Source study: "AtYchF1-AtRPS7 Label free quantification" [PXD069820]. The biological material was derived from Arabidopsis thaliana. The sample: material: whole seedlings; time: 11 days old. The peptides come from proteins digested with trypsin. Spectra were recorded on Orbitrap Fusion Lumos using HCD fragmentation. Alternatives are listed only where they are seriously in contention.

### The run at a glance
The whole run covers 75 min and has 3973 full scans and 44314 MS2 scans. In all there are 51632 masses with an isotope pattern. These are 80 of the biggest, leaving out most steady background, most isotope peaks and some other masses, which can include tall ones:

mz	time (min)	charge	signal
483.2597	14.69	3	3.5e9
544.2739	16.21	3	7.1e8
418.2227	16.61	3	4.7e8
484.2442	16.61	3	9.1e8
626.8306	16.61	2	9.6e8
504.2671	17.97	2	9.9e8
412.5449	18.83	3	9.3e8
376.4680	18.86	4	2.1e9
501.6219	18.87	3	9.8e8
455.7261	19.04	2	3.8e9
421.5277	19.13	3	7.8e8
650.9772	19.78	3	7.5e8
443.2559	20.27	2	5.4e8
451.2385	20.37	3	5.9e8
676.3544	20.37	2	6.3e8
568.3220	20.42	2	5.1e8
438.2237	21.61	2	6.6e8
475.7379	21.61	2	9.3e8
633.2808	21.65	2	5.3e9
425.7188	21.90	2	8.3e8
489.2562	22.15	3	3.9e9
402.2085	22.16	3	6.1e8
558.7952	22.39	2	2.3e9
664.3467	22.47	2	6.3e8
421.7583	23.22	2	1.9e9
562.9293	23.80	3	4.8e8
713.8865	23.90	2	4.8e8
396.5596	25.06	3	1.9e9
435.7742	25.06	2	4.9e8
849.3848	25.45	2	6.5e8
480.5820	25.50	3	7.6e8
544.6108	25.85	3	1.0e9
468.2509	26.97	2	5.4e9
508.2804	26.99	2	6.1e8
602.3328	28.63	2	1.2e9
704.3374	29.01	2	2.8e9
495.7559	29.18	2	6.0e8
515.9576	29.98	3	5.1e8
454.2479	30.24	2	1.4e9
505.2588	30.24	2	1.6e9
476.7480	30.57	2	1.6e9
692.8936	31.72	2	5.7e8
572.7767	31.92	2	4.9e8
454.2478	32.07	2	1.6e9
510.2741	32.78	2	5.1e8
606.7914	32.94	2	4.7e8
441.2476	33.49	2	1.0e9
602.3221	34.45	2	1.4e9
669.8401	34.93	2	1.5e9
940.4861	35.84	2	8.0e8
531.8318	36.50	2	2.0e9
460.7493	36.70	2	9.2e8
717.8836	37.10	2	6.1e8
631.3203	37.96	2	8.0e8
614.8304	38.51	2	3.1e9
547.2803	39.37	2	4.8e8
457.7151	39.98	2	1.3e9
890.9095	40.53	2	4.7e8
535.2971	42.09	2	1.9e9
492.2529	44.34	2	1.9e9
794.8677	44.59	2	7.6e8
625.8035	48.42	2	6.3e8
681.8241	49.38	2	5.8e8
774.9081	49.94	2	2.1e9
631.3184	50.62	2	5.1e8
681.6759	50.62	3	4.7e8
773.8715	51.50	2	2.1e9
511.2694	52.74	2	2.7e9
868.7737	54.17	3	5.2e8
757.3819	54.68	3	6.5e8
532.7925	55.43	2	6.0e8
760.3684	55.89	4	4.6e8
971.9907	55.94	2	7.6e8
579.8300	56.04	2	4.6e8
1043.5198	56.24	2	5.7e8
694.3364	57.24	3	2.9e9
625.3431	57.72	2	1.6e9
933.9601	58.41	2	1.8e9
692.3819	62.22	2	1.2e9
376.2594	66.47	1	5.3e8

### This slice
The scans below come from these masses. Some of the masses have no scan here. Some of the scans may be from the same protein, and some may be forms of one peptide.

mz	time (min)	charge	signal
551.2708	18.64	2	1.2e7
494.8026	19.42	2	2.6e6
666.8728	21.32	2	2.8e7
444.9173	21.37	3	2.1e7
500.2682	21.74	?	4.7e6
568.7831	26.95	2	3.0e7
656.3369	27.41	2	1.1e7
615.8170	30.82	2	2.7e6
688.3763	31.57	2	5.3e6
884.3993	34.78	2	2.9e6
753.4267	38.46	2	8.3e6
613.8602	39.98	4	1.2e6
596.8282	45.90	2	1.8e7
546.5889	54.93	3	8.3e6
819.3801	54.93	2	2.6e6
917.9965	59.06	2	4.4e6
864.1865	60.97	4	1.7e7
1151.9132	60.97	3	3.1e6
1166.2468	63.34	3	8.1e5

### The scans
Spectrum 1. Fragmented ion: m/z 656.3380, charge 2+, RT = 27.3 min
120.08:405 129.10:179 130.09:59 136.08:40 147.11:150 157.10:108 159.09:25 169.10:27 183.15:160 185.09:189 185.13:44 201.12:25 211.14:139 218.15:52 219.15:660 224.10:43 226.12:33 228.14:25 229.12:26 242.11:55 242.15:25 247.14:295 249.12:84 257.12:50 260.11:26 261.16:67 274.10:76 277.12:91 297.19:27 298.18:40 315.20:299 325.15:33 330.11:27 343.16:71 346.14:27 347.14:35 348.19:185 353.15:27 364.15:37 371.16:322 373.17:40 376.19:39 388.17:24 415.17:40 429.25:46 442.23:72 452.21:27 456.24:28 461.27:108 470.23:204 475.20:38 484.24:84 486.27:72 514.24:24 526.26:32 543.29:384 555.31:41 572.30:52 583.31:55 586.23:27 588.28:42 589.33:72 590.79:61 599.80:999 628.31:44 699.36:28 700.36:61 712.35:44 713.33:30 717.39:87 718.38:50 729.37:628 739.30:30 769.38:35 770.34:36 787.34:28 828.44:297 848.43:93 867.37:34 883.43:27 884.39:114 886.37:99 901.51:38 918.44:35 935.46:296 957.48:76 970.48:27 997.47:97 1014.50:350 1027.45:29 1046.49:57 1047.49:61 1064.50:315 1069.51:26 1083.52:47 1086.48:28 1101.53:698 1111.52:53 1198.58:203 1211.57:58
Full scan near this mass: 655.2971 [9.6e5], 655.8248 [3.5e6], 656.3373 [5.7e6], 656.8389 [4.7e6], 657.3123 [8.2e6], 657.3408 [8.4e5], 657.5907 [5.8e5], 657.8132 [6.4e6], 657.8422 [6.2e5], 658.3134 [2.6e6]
Explained peaks:
  147.11 y1
  218.15 y2
  315.20 y3
  429.25 y4
  486.27 y5
  543.29 y6
  729.37 y7
  828.44 y8
  957.48 y9
  1014.50 y10
  1101.53 y11
  1198.58 y12
  599.80 y12(2+)
  211.14 b2
  298.18 b3
  484.24 b5
  583.31 b6
  883.43 b9
  997.47 b10
  129.10 y1-18
  130.09 y1-17
  201.12 y2-17
  297.19 y3-18
  526.26 y6-17
  712.35 y7-17
  1083.52 y11-18
  590.79 y12-18(2+)
  183.15 a2
  456.24 a5
  555.31 a6
  157.10 internal PS-28
  169.10 internal PA
  185.09 internal PS
  224.10 internal PSG-18
  229.12 internal EV
  242.11 internal PSG
  274.10 internal SGE
  371.16 internal PSGE
  373.17 internal SGEV
  415.17 internal WGGN
  470.23 internal PSGEV
  159.09 Imm-W
Leading candidate: IPSGEVWGGNPAK
Match confidence: 99%
Not ruled out: n/a
Source protein: Gamma carbonic anhydrase 2, mitochondrial (GAMMACA2, Q9C6B3) (or a close relative)
Looks chimeric with: VFESMQQLSNK/2 at m/z 655.82, with b2 247.14, y2 261.16, y3 348.19, b3 376.19, y4 461.27, y5 589.33, y6 717.39, y7 848.43, y8 935.46, y9 1064.50, y10 1211.57

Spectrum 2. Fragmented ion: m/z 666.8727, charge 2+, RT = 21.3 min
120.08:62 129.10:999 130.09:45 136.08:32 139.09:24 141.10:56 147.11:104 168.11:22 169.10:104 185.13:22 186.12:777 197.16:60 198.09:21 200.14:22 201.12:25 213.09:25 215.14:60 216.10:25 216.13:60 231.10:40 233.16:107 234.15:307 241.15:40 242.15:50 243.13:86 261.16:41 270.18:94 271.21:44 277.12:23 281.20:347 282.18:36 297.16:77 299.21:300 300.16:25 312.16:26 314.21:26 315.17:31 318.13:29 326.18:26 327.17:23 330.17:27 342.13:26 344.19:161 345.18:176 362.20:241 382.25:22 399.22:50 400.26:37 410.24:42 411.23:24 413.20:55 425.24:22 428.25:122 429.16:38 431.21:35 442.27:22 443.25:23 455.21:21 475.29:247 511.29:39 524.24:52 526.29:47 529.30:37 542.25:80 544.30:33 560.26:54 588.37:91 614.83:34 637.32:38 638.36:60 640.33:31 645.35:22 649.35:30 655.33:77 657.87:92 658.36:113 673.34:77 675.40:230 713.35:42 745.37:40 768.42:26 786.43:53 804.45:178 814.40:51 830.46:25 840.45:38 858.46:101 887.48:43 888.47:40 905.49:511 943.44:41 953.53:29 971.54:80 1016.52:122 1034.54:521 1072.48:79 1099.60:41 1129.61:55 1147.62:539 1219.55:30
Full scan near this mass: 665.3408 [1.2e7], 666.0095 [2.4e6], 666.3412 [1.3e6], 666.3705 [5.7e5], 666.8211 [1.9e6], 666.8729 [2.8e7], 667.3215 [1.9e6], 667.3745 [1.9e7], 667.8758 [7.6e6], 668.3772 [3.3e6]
Explained peaks:
  147.11 y1
  234.15 y2
  362.20 y3
  475.29 y4
  588.37 y5
  675.40 y6
  804.45 y7
  905.49 y8
  1034.54 y9
  1147.62 y10
  638.36 y11(2+)
  186.12 b2
  299.21 b3
  428.25 b4
  529.30 b5
  745.37 b7
  858.46 b8
  971.54 b9
  1099.60 b10
  129.10 y1-18
  130.09 y1-17
  216.13 y2-18
  344.19 y3-18
  345.18 y3-17
  786.43 y7-18
  887.48 y8-18
  888.47 y8-17
  1016.52 y9-18
  1129.61 y10-18
  168.11 b2-18
  169.10 b2-17
  281.20 b3-18
  282.18 b3-17
  410.24 b4-18
  411.23 b4-17
  511.29 b5-18
  640.33 b6-18
  840.45 b8-18
  953.53 b9-18
  271.21 a3
  400.26 a4
  830.46 a8
  657.87 precursor-18(2+)
  658.36 precursor-17(2+)
  198.09 internal QS-18
  201.12 internal SL
  213.09 internal ET-18
  215.14 internal LE-28
  216.10 internal QS
  231.10 internal ET
  242.15 internal LQ
  243.13 internal LE
  312.16 internal ESL-18
  314.21 internal SLL
  318.13 internal TES
  330.17 internal ESL
  431.21 internal TESL
  442.27 internal SLLQ
  443.25 internal ESLL
Leading candidate: GKLETESLLQSK
Match confidence: 99%
Not ruled out: n/a
Source protein: Chloroplast stem-loop binding protein of 41 kDa b, chloroplastic (CSP41B, Q9SA52)

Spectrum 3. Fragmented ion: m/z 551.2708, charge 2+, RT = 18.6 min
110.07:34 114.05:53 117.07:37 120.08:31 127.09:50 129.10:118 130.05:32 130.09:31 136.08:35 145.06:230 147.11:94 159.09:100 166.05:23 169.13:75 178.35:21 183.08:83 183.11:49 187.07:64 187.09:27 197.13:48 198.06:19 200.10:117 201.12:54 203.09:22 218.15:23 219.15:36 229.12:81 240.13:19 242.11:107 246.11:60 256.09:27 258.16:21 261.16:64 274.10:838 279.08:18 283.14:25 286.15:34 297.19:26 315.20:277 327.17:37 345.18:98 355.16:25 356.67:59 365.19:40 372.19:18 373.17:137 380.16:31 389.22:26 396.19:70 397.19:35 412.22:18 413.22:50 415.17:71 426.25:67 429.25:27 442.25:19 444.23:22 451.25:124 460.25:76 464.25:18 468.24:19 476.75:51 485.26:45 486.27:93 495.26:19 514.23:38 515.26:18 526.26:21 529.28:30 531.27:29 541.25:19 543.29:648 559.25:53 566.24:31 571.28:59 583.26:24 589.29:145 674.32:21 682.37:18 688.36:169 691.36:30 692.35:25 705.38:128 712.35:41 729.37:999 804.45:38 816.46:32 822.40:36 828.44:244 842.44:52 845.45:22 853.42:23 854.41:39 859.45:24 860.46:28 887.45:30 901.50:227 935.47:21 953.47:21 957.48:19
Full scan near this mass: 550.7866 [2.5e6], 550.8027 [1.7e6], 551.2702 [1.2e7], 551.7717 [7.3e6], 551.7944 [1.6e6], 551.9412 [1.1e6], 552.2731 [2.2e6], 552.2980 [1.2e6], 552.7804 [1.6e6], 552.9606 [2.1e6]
Compared with scan 1, this peptide measures about 210.13 Da lighter. Recurring here: scan 1's y2, y3, y4, y5, y6, y7, y8 and y9. Shifted by that mass: scan 1's b5 to 274.10 (b3 here), b6 to 373.17 (b4 here).
Explained peaks:
  147.11 y1
  218.15 y2
  315.20 y3
  429.25 y4
  486.27 y5
  543.29 y6
  729.37 y7
  365.19 y7(2+)
  828.44 y8
  957.48 y9
  145.06 b2
  274.10 b3
  373.17 b4
  559.25 b5
  129.10 y1-18
  130.09 y1-17
  201.12 y2-17
  297.19 y3-18
  412.22 y4-17
  526.26 y6-17
  712.35 y7-17
  356.67 y7-17(2+)
  256.09 b3-18
  355.16 b4-18
  541.25 b5-18
  117.07 a2
  246.11 a3
  345.18 a4
  187.07 internal GE
  229.12 internal EV
  283.14 internal NPA
  159.09 Imm-W
Leading candidate: SGEVWGGNPAK
Match confidence: 99%
Not ruled out: n/a
Source protein: Gamma carbonic anhydrase 2, mitochondrial (GAMMACA2, Q9C6B3) (or a close relative)

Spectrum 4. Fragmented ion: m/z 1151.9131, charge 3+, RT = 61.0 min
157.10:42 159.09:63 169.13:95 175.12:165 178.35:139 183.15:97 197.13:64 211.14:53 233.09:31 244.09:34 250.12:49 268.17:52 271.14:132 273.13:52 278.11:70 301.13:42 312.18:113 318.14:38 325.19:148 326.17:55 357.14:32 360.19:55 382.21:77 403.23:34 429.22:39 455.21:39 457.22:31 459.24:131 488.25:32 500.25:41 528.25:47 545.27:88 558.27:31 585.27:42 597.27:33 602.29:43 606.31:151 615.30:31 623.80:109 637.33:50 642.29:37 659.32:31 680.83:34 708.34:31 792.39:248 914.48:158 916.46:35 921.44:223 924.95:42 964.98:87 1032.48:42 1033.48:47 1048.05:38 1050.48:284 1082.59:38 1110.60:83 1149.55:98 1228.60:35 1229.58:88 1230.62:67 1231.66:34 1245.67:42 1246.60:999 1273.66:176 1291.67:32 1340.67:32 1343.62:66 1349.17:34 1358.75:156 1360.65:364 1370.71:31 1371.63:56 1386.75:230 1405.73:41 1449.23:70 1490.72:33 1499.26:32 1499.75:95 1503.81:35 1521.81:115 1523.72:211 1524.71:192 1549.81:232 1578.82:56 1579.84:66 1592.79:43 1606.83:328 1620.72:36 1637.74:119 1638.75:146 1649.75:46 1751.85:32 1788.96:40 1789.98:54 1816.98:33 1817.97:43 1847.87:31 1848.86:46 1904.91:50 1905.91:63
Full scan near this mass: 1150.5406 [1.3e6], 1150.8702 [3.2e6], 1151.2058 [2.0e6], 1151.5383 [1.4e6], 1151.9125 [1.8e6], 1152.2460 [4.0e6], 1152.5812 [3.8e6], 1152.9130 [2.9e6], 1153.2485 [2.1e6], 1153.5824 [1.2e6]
Explained peaks:
  175.12 y1
  312.18 y2
  459.24 y3
  606.31 y4
  792.39 y5
  921.44 y6
  1050.48 y7
  1149.55 y8
  1246.60 y9
  623.80 y9(2+)
  1360.65 y10
  680.83 y10(2+)
  1523.72 y11
  1637.74 y12
  1847.87 y14
  1904.91 y15
  1499.26 y24(2+)
  157.10 b2
  271.14 b3
  457.22 b4
  558.27 b5
  914.48 b8
  1110.60 b10
  1273.66 b11
  637.33 b11(2+)
  1386.75 b12
  1549.81 b13
  1606.83 b14
  1816.98 b16
  1032.48 y7-18
  1228.60 y9-18
  1229.58 y9-17
  1343.62 y10-17
  1620.72 y12-17
  1490.72 y24-17(2+)
  429.22 a4
  1245.67 a11
  1358.75 a12
  1521.81 a13
  169.13 internal PV-28
  183.15 internal PL-28
  197.13 internal PV
  211.14 internal PL
  250.12 internal NY-28
  268.17 internal GPL
  273.13 internal NW-28
  278.11 internal NY
  301.13 internal NW
  318.14 internal YGP
  325.19 internal PLN
  326.17 internal PVE
  360.19 internal PVY
  382.21 internal GPLN
  455.21 internal PVEE
  488.25 internal WTSI
  602.29 internal PLNYN
  159.09 Imm-W
  1033.48 y7-18+i
  1499.75 y24(2+)+i
  1638.75 y12+i
  1817.97 b16+i
  1848.86 y14+i
  1905.91 y15+i
Leading candidate: GVNWTSIRPVYIYGPLNYNPVEEWFFHR
Match confidence: 99%
Not ruled out: n/a
Source protein: Chloroplast stem-loop binding protein of 41 kDa b, chloroplastic (CSP41B, Q9SA52)

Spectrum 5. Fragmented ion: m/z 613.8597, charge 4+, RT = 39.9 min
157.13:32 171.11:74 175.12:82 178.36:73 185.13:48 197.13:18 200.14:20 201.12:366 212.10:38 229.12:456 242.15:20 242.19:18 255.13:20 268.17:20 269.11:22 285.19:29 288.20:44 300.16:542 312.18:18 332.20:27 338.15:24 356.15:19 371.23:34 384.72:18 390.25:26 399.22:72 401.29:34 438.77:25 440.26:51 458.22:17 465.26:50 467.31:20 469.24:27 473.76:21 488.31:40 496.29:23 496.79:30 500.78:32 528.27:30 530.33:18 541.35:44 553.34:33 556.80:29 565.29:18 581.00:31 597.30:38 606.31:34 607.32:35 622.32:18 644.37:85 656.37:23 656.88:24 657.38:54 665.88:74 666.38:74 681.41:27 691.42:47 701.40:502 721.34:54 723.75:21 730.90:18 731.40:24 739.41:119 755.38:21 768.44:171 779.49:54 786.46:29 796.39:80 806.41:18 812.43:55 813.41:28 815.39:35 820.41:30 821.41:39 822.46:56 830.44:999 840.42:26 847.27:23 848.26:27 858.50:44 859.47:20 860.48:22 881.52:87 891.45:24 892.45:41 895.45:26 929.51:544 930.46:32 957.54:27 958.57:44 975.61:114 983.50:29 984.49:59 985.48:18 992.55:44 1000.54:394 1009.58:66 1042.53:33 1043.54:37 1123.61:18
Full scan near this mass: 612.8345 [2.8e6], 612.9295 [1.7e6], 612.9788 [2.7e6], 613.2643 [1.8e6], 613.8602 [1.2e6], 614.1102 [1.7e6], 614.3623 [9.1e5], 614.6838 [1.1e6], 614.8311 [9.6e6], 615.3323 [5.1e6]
Explained peaks:
  440.26 y4
  553.34 y5
  681.41 y6
  768.44 y7
  384.72 y7(2+)
  881.52 y8
  1009.58 y9
  739.41 y14(2+)
  285.19 b2
  779.49 b7
  390.25 b7(2+)
  438.77 b8(2+)
  975.61 b9
  488.31 b9(2+)
  665.88 b13(2+)
  786.46 b15(2+)
  992.55 y9-17
  496.29 y9-18(2+)
  496.79 y9-17(2+)
  730.90 y14-17(2+)
  268.17 b2-17
  656.88 b13-18(2+)
  666.38 b13(2+)+i
Leading candidate: (carb)-LKAGRPIPVPNSGIQISQLGHVK
Match confidence: 35%
Not ruled out: LK(carb)AGRPIPVPNSGIQISQLGHVK [35%]; something unlisted [30%]
Source protein: Chloroplast stem-loop binding protein of 41 kDa b, chloroplastic (CSP41B, Q9SA52), if the peptide is right

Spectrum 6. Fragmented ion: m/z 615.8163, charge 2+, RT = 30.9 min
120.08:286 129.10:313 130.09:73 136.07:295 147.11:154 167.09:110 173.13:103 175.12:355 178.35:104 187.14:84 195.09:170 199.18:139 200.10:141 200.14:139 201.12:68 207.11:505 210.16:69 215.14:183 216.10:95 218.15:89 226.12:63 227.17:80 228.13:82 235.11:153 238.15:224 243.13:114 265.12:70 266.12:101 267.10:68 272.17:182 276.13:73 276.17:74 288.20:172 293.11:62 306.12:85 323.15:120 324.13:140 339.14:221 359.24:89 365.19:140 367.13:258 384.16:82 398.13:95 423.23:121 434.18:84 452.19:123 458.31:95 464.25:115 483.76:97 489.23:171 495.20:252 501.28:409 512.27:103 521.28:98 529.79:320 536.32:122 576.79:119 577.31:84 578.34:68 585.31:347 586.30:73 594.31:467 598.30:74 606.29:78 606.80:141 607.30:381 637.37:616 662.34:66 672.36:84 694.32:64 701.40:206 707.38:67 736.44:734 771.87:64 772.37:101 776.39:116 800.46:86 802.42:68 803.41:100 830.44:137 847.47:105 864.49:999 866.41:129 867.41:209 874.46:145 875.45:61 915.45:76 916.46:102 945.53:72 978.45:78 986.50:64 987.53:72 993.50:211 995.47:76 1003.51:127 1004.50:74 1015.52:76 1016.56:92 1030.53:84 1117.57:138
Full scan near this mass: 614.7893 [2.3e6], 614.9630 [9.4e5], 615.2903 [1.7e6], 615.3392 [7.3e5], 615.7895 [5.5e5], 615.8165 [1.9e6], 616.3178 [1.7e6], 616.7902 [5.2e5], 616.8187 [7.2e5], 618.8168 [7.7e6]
Explained peaks:
  175.12 y1
  276.17 y2
  423.23 y3
  536.32 y4
  637.37 y5
  736.44 y6
  864.49 y7
  501.28 y8(2+)
  529.79 y9(2+)
  367.13 b3
  495.20 b4
  847.47 y7-17
  521.28 y9-17(2+)
  339.14 a3
  607.30 precursor-17(2+)
  323.15 internal GHQ
  120.08 Imm-F
Leading candidate: (carb)-EGHQVTLFTR
Match confidence: 90%
Not ruled out: n/a
Source protein: Chloroplast stem-loop binding protein of 41 kDa b, chloroplastic (CSP41B, Q9SA52)

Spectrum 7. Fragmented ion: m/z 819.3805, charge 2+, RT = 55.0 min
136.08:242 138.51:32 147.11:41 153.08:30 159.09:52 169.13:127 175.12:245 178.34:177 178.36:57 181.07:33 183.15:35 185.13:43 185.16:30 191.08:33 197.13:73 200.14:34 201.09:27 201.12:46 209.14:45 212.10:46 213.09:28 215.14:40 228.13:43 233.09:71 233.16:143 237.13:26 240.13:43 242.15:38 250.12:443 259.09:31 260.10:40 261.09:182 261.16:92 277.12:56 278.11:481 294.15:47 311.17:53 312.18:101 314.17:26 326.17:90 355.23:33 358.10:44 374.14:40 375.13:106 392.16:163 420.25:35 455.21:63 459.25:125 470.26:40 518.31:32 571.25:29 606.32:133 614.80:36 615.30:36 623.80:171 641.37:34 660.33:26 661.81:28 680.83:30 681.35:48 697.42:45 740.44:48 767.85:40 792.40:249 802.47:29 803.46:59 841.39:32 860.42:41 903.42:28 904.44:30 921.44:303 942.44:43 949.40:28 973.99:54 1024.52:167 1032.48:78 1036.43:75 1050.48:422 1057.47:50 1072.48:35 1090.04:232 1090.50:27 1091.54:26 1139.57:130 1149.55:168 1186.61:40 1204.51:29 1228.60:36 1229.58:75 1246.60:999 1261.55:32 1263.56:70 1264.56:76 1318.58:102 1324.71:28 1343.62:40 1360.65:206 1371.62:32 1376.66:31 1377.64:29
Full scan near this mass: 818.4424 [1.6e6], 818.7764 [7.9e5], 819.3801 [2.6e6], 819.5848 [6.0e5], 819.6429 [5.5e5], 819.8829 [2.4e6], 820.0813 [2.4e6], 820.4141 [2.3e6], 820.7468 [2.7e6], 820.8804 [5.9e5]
Compared with scan 4, the neutral mass is about 1815.97 Da lighter. Recurring here: scan 4's y5, y6, y7, y8, y9, y9(2+), y10 and y10(2+).
Explained peaks:
  175.12 y1
  312.18 y2
  459.25 y3
  606.32 y4
  792.40 y5
  921.44 y6
  1050.48 y7
  1149.55 y8
  1246.60 y9
  623.80 y9(2+)
  1360.65 y10
  680.83 y10(2+)
  278.11 b2
  392.16 b3
  903.42 y6-18
  1032.48 y7-18
  1228.60 y9-18
  1229.58 y9-17
  614.80 y9-18(2+)
  615.30 y9-17(2+)
  1343.62 y10-17
  260.10 b2-18
  261.09 b2-17
  374.14 b3-18
  375.13 b3-17
  571.25 b5-17
  250.12 a2
  169.13 internal PV-28
  197.13 internal PV
  212.10 internal NP
  259.09 internal EE
  311.17 internal NPV
  326.17 internal PVE
  455.21 internal PVEE
  136.08 Imm-Y
  159.09 Imm-W
Leading candidate: NYNPVEEWFFHR
Match confidence: 99%
Not ruled out: n/a
Source protein: Chloroplast stem-loop binding protein of 41 kDa b, chloroplastic (CSP41B, Q9SA52)

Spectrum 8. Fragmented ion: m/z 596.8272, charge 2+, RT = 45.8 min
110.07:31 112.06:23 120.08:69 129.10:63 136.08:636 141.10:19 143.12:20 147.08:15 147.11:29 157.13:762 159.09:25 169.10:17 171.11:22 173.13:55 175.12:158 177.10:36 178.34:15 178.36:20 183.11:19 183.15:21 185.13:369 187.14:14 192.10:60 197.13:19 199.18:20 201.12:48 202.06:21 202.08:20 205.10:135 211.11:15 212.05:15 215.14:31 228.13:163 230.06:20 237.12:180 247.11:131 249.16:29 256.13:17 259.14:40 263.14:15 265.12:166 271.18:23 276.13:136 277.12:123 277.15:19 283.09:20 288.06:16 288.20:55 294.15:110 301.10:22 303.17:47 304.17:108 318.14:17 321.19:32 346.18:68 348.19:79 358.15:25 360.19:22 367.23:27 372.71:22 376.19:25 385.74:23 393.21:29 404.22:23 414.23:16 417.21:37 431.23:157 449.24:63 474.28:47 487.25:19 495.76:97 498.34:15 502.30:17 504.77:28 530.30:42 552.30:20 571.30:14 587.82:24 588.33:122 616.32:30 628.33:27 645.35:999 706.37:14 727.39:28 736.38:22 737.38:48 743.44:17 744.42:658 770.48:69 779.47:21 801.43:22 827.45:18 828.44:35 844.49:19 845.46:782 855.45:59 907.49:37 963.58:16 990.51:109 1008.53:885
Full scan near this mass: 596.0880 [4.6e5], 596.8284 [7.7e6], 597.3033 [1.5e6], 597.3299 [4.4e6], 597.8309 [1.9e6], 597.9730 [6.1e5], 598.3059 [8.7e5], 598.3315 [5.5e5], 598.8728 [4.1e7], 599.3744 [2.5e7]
Explained peaks:
  175.12 y1
  288.20 y2
  474.28 y3
  588.33 y4
  645.35 y5
  744.42 y6
  372.71 y6(2+)
  845.46 y7
  1008.53 y8
  504.77 y8(2+)
  185.13 b2
  348.19 b3
  449.24 b4
  271.18 y2-17
  571.30 y4-17
  628.33 y5-17
  727.39 y6-17
  827.45 y7-18
  828.44 y7-17
  414.23 y7-18(2+)
  990.51 y8-18
  495.76 y8-18(2+)
  552.30 y9-18(2+)
  431.23 b4-18
  530.30 b5-18
  157.13 a2
  587.82 precursor-18(2+)
  173.13 internal TV-28
  183.11 internal TV-18
  201.12 internal TV
  237.12 internal YT-28
  247.11 internal YT-18
  249.16 internal IY-28
  265.12 internal YT
  277.15 internal IY
  358.15 internal GNW
  136.08 Imm-Y
  159.09 Imm-W
Leading candidate: AIYTVGNWIR
Match confidence: 99%
Not ruled out: n/a
Source protein: Gamma carbonic anhydrase 2, mitochondrial (GAMMACA2, Q9C6B3)

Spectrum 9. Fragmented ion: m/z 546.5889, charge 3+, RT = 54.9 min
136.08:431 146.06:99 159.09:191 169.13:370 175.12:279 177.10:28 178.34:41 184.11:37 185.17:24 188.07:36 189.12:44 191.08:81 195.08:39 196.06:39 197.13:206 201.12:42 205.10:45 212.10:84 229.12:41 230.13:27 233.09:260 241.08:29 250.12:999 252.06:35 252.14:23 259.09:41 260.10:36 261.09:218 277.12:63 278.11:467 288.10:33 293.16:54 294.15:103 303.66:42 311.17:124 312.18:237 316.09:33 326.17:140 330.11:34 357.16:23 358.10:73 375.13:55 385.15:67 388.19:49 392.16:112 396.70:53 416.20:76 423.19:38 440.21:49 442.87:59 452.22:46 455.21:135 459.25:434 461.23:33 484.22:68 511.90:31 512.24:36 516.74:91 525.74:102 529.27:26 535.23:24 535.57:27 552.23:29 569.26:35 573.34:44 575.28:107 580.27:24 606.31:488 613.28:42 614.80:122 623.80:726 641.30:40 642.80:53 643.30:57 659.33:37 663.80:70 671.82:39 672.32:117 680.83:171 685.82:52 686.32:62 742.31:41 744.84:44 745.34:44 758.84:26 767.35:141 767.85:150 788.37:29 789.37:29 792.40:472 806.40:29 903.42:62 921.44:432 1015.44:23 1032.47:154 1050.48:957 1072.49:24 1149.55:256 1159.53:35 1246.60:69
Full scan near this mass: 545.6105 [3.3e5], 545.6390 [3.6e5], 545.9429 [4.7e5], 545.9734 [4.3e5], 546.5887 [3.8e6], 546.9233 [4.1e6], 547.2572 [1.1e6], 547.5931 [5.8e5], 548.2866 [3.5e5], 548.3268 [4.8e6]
The same neutral mass as scan 7, at another charge and at about the same time. The peaks in common include scan 7's y4, y5, y6, y7, y8, y9, y9(2+) and y10(2+).
Explained peaks:
  175.12 y1
  312.18 y2
  459.25 y3
  230.13 y3(2+)
  606.31 y4
  303.66 y4(2+)
  792.40 y5
  396.70 y5(2+)
  921.44 y6
  461.23 y6(2+)
  1050.48 y7
  525.74 y7(2+)
  1149.55 y8
  575.28 y8(2+)
  1246.60 y9
  623.80 y9(2+)
  416.20 y9(3+)
  680.83 y10(2+)
  278.11 b2
  392.16 b3
  388.19 y5-17(2+)
  903.42 y6-18
  452.22 y6-18(2+)
  1032.47 y7-18
  516.74 y7-18(2+)
  614.80 y9-18(2+)
  671.82 y10-18(2+)
  672.32 y10-17(2+)
  260.10 b2-18
  261.09 b2-17
  375.13 b3-17
  250.12 a2
  169.13 internal PV-28
  184.11 internal NP-28
  197.13 internal PV
  201.12 internal VE-28
  212.10 internal NP
  229.12 internal VE
  241.08 internal EE-18
  259.09 internal EE
  311.17 internal NPV
  326.17 internal PVE
  440.21 internal NPVE
  455.21 internal PVEE
  641.30 internal PVEEW
  136.08 Imm-Y
  159.09 Imm-W
Leading candidate: NYNPVEEWFFHR
Match confidence: 99%
Not ruled out: n/a
Source protein: Chloroplast stem-loop binding protein of 41 kDa b, chloroplastic (CSP41B, Q9SA52)

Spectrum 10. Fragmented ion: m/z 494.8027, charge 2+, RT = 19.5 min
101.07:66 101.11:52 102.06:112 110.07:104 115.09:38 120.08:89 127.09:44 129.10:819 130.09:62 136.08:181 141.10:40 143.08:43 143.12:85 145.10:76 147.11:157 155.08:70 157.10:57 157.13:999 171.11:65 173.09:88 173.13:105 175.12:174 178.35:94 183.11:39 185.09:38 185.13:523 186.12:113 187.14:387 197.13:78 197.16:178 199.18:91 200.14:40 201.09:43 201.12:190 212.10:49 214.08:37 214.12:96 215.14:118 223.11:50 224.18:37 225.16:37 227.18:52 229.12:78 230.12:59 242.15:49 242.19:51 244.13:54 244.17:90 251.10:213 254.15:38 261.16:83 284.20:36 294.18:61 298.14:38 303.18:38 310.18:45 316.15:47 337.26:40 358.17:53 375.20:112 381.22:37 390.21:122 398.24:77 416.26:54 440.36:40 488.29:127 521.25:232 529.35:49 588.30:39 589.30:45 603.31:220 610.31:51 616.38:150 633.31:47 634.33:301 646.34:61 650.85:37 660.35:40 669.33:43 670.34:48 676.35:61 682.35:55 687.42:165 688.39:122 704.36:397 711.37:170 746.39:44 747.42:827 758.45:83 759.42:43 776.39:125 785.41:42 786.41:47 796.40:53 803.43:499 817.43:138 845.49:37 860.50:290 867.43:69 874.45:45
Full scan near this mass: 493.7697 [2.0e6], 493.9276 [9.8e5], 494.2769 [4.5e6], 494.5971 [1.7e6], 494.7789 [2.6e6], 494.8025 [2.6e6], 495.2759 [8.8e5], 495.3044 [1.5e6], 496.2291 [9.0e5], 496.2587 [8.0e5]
Explained peaks:
  175.12 y1
  390.21 y4
  521.25 y5
  634.33 y6
  747.42 y7
  860.50 y8
  242.19 b2
  224.18 b2-18
  225.16 b2-17
  337.26 b3-18
  101.11 a1
Leading candidate: KILIMGGTR
Match confidence: 99%
Not ruled out: n/a
Source protein: Chloroplast stem-loop binding protein of 41 kDa b, chloroplastic (CSP41B, Q9SA52)
Looks chimeric with: AIVTDLNNK/2 at m/z 494.28, with y1 147.11, b2 185.13, y2 261.16, b3 284.20, y3 375.20, y5 603.31, y6 704.36, y7 803.43

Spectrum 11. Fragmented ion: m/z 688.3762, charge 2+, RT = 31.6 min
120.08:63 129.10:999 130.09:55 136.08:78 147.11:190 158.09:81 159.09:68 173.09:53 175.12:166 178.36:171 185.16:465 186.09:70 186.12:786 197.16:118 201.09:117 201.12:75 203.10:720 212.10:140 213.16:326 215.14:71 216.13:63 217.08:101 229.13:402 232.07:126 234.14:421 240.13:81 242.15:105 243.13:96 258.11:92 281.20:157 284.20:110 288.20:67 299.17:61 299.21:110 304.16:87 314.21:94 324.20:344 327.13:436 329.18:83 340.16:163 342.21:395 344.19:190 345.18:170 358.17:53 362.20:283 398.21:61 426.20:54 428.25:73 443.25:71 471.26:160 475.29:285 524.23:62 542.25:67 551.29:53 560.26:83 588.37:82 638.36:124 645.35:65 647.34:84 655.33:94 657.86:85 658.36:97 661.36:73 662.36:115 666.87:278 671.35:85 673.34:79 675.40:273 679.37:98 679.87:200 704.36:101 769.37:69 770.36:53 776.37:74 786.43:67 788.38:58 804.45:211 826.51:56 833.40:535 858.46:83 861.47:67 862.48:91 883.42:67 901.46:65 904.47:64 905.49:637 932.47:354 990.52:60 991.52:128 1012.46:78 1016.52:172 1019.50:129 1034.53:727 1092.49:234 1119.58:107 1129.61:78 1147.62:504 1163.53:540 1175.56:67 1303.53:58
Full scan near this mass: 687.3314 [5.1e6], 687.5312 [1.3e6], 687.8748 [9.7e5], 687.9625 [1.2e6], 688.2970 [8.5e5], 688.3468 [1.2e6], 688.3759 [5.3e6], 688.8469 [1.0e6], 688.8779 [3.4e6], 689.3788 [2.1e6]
Against scan 2, the neutral mass is about 43.01 Da heavier. The peaks in common include scan 2's y4, y5, y6, y7, y8, y9, y10 and y11(2+). Shifted by that mass: that scan's b2 to 229.13, b3 to 342.21, b4 to 471.26, b7 to 788.38, b8 to 901.46.
Explained peaks:
  147.11 y1
  234.14 y2
  362.20 y3
  475.29 y4
  588.37 y5
  675.40 y6
  804.45 y7
  905.49 y8
  1034.53 y9
  1147.62 y10
  638.36 y11(2+)
  229.13 b2
  342.21 b3
  471.26 b4
  788.38 b7
  901.46 b8
  129.10 y1-18
  130.09 y1-17
  216.13 y2-18
  344.19 y3-18
  345.18 y3-17
  786.43 y7-18
  1016.52 y9-18
  1129.61 y10-18
  212.10 b2-17
  324.20 b3-18
  770.36 b7-18
  314.21 a3
  679.37 precursor-18(2+)
  679.87 precursor-17(2+)
  329.18 internal LQS
Leading candidate: (carb)-GKLETESLLQSK
Match confidence: 85%
Not ruled out: something unlisted [15%]
Source protein: Chloroplast stem-loop binding protein of 41 kDa b, chloroplastic (CSP41B, Q9SA52)

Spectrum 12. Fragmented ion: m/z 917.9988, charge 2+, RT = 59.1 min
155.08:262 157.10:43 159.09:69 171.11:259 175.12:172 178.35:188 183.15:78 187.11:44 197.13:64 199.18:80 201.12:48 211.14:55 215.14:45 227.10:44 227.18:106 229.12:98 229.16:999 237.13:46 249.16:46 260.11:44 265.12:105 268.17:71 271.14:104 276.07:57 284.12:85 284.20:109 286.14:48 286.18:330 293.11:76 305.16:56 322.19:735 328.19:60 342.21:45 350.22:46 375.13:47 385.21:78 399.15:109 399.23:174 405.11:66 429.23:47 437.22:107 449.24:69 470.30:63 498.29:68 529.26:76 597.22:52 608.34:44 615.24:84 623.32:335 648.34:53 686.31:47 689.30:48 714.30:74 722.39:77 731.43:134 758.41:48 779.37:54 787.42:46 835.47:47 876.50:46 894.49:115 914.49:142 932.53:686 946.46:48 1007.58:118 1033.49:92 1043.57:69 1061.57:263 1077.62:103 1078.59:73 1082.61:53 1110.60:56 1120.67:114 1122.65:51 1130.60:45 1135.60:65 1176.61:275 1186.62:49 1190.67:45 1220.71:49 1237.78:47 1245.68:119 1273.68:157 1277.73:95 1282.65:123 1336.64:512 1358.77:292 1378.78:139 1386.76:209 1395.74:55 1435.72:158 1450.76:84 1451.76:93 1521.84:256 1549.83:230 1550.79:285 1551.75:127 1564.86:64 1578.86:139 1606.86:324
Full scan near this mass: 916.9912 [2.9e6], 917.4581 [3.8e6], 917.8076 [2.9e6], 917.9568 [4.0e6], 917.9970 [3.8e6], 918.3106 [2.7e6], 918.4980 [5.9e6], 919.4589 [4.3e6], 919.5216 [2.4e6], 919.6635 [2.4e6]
Compared with scan 4, the neutral mass is about 1618.73 Da lighter. The peaks in common include scan 4's b2, b3, b8, b10, b11, b12, b13 and b14. Moved by the same mass: that scan's y15 to 286.18 (y3 here).
Explained peaks:
  229.16 y2
  286.18 y3
  449.24 y4
  1077.62 y9
  1277.73 y11
  1378.78 y12
  1564.86 y13
  157.10 b2
  271.14 b3
  914.49 b8
  1110.60 b10
  1273.68 b11
  1386.76 b12
  1549.83 b13
  1606.86 b14
  211.14 y2-18
  268.17 y3-18
  1245.68 a11
  1358.77 a12
  1521.84 a13
  1578.86 a14
  159.09 Imm-W
Leading candidate: GVNWTSIRPVYIYGPL
Match confidence: 99%
Not ruled out: n/a
Source protein: Chloroplast stem-loop binding protein of 41 kDa b, chloroplastic (CSP41B, Q9SA52)

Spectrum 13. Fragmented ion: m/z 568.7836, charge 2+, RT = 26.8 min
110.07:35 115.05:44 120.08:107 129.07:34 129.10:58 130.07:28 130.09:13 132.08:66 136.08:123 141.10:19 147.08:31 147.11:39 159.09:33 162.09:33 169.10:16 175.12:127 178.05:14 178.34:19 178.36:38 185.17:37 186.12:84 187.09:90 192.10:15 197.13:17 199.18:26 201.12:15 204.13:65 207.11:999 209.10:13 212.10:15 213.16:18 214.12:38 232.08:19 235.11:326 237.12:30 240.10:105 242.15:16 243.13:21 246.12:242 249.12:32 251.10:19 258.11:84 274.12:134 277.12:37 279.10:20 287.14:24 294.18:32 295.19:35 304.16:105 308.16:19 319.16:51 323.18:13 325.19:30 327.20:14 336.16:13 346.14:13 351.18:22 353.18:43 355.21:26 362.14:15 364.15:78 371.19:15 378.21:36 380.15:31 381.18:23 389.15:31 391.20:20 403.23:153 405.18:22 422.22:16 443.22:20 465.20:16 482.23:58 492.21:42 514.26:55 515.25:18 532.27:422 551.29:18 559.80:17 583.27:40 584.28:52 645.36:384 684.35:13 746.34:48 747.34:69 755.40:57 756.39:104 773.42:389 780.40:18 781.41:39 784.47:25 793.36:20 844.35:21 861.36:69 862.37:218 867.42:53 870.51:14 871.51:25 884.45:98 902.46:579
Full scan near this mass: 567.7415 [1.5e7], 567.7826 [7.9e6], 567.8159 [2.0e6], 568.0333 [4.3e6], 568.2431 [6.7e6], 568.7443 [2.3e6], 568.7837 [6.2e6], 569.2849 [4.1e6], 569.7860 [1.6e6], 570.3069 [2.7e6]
Explained peaks:
  175.12 y1
  304.16 y2
  403.23 y3
  532.27 y4
  645.36 y5
  323.18 y5(2+)
  773.42 y6
  902.46 y7
  235.11 b2
  364.15 b3
  492.21 b4
  287.14 y2-17
  514.26 y4-18
  515.25 y4-17
  755.40 y6-18
  756.39 y6-17
  378.21 y6-18(2+)
  884.45 y7-18
  443.22 y7-17(2+)
  346.14 b3-18
  207.11 a2
  336.16 a3
  240.10 internal EQ-18
  242.15 internal QI
  243.13 internal IE
  249.12 internal FE-28
  258.11 internal EQ
  277.12 internal FE
  353.18 internal EQI-18
  371.19 internal EQI
  405.18 internal FEQ
  120.08 Imm-F
Leading candidate: SFEQIEVER
Match confidence: 99%
Not ruled out: n/a
Source protein: Gamma carbonic anhydrase 2, mitochondrial (GAMMACA2, Q9C6B3)
Looks chimeric with: SWDYTYDGK/2 at m/z 567.74, with y1 147.11, y2 204.13, b2 274.12, y3 319.16, b3 389.15, y4 482.23, y5 583.27, y6 746.34, y7 861.36

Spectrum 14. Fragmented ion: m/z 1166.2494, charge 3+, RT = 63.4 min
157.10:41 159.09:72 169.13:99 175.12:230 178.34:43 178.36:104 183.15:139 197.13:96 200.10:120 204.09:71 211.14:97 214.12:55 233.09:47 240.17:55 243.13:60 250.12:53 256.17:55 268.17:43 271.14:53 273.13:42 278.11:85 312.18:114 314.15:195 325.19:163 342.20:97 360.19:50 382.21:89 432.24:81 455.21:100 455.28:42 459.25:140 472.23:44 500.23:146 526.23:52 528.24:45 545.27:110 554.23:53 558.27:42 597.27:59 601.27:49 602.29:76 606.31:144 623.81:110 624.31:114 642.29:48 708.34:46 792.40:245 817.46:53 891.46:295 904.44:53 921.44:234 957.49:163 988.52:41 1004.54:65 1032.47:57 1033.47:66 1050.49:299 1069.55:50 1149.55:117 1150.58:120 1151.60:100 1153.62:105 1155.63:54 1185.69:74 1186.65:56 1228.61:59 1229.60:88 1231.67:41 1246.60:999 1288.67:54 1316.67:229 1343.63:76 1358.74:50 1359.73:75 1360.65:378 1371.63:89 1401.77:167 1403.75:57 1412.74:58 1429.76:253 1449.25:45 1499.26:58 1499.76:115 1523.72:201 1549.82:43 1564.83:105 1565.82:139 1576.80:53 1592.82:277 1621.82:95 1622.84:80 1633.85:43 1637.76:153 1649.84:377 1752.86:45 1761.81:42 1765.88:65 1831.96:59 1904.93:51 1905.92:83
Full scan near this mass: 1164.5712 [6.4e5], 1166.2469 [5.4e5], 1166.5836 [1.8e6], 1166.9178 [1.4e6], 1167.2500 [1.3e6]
Relative to scan 4, the neutral mass is about 43.01 Da heavier. The peaks in common include that scan's y8, y9, y9(2+), y10, y11, y12, y15 and y24(2+). Shifted by that mass: that scan's b2 to 200.10, b3 to 314.15, b4 to 500.23, b5 to 601.27, b8 to 957.49.
Explained peaks:
  175.12 y1
  312.18 y2
  459.25 y3
  606.31 y4
  792.40 y5
  921.44 y6
  1050.49 y7
  1149.55 y8
  1246.60 y9
  623.81 y9(2+)
  1360.65 y10
  1523.72 y11
  1637.76 y12
  1904.93 y15
  1499.26 y24(2+)
  200.10 b2
  314.15 b3
  500.23 b4
  601.27 b5
  957.49 b8
  1153.62 b10
  1316.67 b11
  1429.76 b12
  1592.82 b13
  1649.84 b14
  1288.67 b22(2+)
  1032.47 y7-18
  1033.47 y7-17
  1228.61 y9-18
  1343.63 y10-17
  1412.74 b12-17
  472.23 a4
  1401.77 a12
  1564.83 a13
  169.13 internal PV-28
  183.15 internal PL-28
  197.13 internal PV
  211.14 internal PL
  214.12 internal VN
  250.12 internal NY-28
  268.17 internal GPL
  278.11 internal NY
  325.19 internal PLN
  360.19 internal PVY
  382.21 internal GPLN
  455.21 internal PVEE
  602.29 internal PLNYN
  159.09 Imm-W
  624.31 y9(2+)+i
  1499.76 y24(2+)+i
  1565.82 a13+i
  1905.92 y15+i
Leading candidate: (carb)-GVNWTSIRPVYIYGPLNYNPVEEWFFHR
Match confidence: 85%
Not ruled out: something unlisted [15%]
Source protein: Chloroplast stem-loop binding protein of 41 kDa b, chloroplastic (CSP41B, Q9SA52)

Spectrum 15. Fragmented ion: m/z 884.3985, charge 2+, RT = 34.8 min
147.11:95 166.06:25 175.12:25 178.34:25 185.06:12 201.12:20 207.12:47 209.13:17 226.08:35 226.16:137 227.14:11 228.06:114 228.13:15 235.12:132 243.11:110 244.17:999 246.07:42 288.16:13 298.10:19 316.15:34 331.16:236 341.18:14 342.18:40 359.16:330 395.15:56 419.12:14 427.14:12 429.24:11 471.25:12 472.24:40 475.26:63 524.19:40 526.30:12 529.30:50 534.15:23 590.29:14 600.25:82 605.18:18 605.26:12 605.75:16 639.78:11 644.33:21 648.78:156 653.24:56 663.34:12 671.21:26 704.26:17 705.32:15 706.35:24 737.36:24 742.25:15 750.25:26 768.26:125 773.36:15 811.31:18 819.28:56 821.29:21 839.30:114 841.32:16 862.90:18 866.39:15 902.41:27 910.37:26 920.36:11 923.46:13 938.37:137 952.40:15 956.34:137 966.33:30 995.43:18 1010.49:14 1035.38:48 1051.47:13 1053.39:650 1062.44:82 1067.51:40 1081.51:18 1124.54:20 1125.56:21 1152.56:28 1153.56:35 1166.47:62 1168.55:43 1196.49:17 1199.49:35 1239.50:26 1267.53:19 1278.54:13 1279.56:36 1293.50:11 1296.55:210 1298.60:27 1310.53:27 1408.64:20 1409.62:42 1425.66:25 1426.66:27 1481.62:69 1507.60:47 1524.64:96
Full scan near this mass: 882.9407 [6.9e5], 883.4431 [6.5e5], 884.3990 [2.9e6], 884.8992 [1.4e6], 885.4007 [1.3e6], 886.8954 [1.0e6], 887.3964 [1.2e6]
Explained peaks:
  147.11 y1
  244.17 y2
  529.30 y5
  644.33 y6
  773.36 y7
  902.41 y8
  1062.44 y9
  1199.49 y10
  600.25 y10(2+)
  1296.55 y11
  648.78 y11(2+)
  705.32 y12(2+)
  246.07 b2
  359.16 b3
  472.24 b4
  706.35 b6
  866.39 b7
  995.43 b8
  1239.50 b10
  1310.53 b11
  1409.62 b12
  1524.64 b13
  226.16 y2-18
  227.14 y2-17
  341.18 y3-18
  1278.54 y11-18
  639.78 y11-18(2+)
  228.06 b2-18
  331.16 a3
  207.12 internal PH-28
  235.12 internal PH
  298.10 internal HC(cam)
  395.15 internal PHC(cam)
  419.12 internal C(cam)EE
  427.14 internal HC(cam)E
  524.19 internal PHC(cam)E
  534.15 internal C(cam)EED
  653.24 internal PHC(cam)EE
  768.26 internal PHC(cam)EED
Leading candidate: (carb)-SDILPHC(cam)EEDAVDPK
Match confidence: 85%
Not ruled out: something unlisted [15%]
Source protein: Chloroplast stem-loop binding protein of 41 kDa b, chloroplastic (CSP41B, Q9SA52)

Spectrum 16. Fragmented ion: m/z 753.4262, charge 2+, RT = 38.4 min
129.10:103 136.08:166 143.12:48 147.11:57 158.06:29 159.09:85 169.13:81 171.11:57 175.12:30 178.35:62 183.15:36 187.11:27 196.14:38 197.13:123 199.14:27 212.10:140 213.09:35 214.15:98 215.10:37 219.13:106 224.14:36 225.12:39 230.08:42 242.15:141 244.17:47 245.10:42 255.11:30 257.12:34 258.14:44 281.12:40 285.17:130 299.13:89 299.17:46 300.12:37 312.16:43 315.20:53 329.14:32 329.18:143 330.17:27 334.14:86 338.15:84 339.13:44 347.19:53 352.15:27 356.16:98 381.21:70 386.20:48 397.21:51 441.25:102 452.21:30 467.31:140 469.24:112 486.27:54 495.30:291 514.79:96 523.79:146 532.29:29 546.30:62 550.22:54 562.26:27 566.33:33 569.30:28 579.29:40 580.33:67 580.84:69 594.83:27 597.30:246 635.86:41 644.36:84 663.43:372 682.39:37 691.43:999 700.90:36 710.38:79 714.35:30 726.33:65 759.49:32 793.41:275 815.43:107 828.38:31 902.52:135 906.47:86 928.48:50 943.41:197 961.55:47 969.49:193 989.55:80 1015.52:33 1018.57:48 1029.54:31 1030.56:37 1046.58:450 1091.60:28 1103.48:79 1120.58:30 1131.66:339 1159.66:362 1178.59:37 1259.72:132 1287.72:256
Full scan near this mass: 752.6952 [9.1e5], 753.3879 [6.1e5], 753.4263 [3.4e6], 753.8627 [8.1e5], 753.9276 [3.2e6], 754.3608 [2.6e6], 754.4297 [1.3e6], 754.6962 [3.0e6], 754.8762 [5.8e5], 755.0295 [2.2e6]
Explained peaks:
  219.13 y2
  347.19 y3
  815.43 y8
  285.17 b3
  495.30 b5
  691.43 b7
  902.52 b9
  989.55 b10
  1046.58 b11
  523.79 b11(2+)
  1159.66 b12
  580.33 b12(2+)
  1287.72 b13
  644.36 b13(2+)
  700.90 b14(2+)
  329.18 y3-18
  486.27 b10-18(2+)
  1029.54 b11-17
  514.79 b11-18(2+)
  635.86 b13-17(2+)
  467.31 a5
  663.43 a7
  961.55 a10
  1018.57 a11
  1131.66 a12
  1259.72 a13
  258.14 internal SGI
  281.12 internal PNS-18
  299.13 internal PNS
  299.17 internal GIQ
  356.16 internal PNSG
  386.20 internal SGIQ
  469.24 internal PNSGI
  597.30 internal PNSGIQ
  580.84 b12(2+)+i
Leading candidate: AGRPIPVPNSGIQIS
Match confidence: 99%
Not ruled out: n/a
Source protein: Chloroplast stem-loop binding protein of 41 kDa b, chloroplastic (CSP41B, Q9SA52)

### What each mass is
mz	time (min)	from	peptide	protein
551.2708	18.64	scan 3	SGEVWGGNPAK	GAMMACA2 (or a close relative)
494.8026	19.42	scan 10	KILIMGGTR	CSP41B
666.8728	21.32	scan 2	GKLETESLLQSK	CSP41B
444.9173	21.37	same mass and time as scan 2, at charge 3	GKLETESLLQSK	CSP41B
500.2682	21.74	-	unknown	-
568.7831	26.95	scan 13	SFEQIEVER	GAMMACA2
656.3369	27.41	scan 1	IPSGEVWGGNPAK	GAMMACA2 (or a close relative)
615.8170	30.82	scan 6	(carb)-EGHQVTLFTR	CSP41B
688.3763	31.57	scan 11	(carb)-GKLETESLLQSK	CSP41B
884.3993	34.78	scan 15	(carb)-SDILPHC(cam)EEDAVDPK	CSP41B
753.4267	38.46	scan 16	AGRPIPVPNSGIQIS	CSP41B
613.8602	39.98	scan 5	(carb)-LKAGRPIPVPNSGIQISQLGHVK (only a guess)	CSP41B, if the peptide is right
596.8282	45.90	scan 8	AIYTVGNWIR	GAMMACA2
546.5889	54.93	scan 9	NYNPVEEWFFHR	CSP41B
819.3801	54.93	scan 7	NYNPVEEWFFHR	CSP41B
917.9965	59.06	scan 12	GVNWTSIRPVYIYGPL	CSP41B
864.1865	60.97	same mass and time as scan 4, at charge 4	GVNWTSIRPVYIYGPLNYNPVEEWFFHR	CSP41B
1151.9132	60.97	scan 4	GVNWTSIRPVYIYGPLNYNPVEEWFFHR	CSP41B
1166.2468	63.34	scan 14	(carb)-GVNWTSIRPVYIYGPLNYNPVEEWFFHR	CSP41B

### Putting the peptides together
- Scans 1, 3, 8 and 13: 4 peptides of Gamma carbonic anhydrase 2, mitochondrial (GAMMACA2, Q9C6B3). These scans cover residues 7-16, 175-187 and 221-229 of its 278 residues. 2 of the peptides could also come from a close relative.
- Scans 2, 4, 6, 7, 9, 10, 11, 12, 14, 15 and 16: 8 peptides of Chloroplast stem-loop binding protein of 41 kDa b, chloroplastic (CSP41B, Q9SA52). These scans cover residues 55-63, 76-85, 170-184, 189-228 and 231-245 of its 378 residues. Scan 5 may belong here too.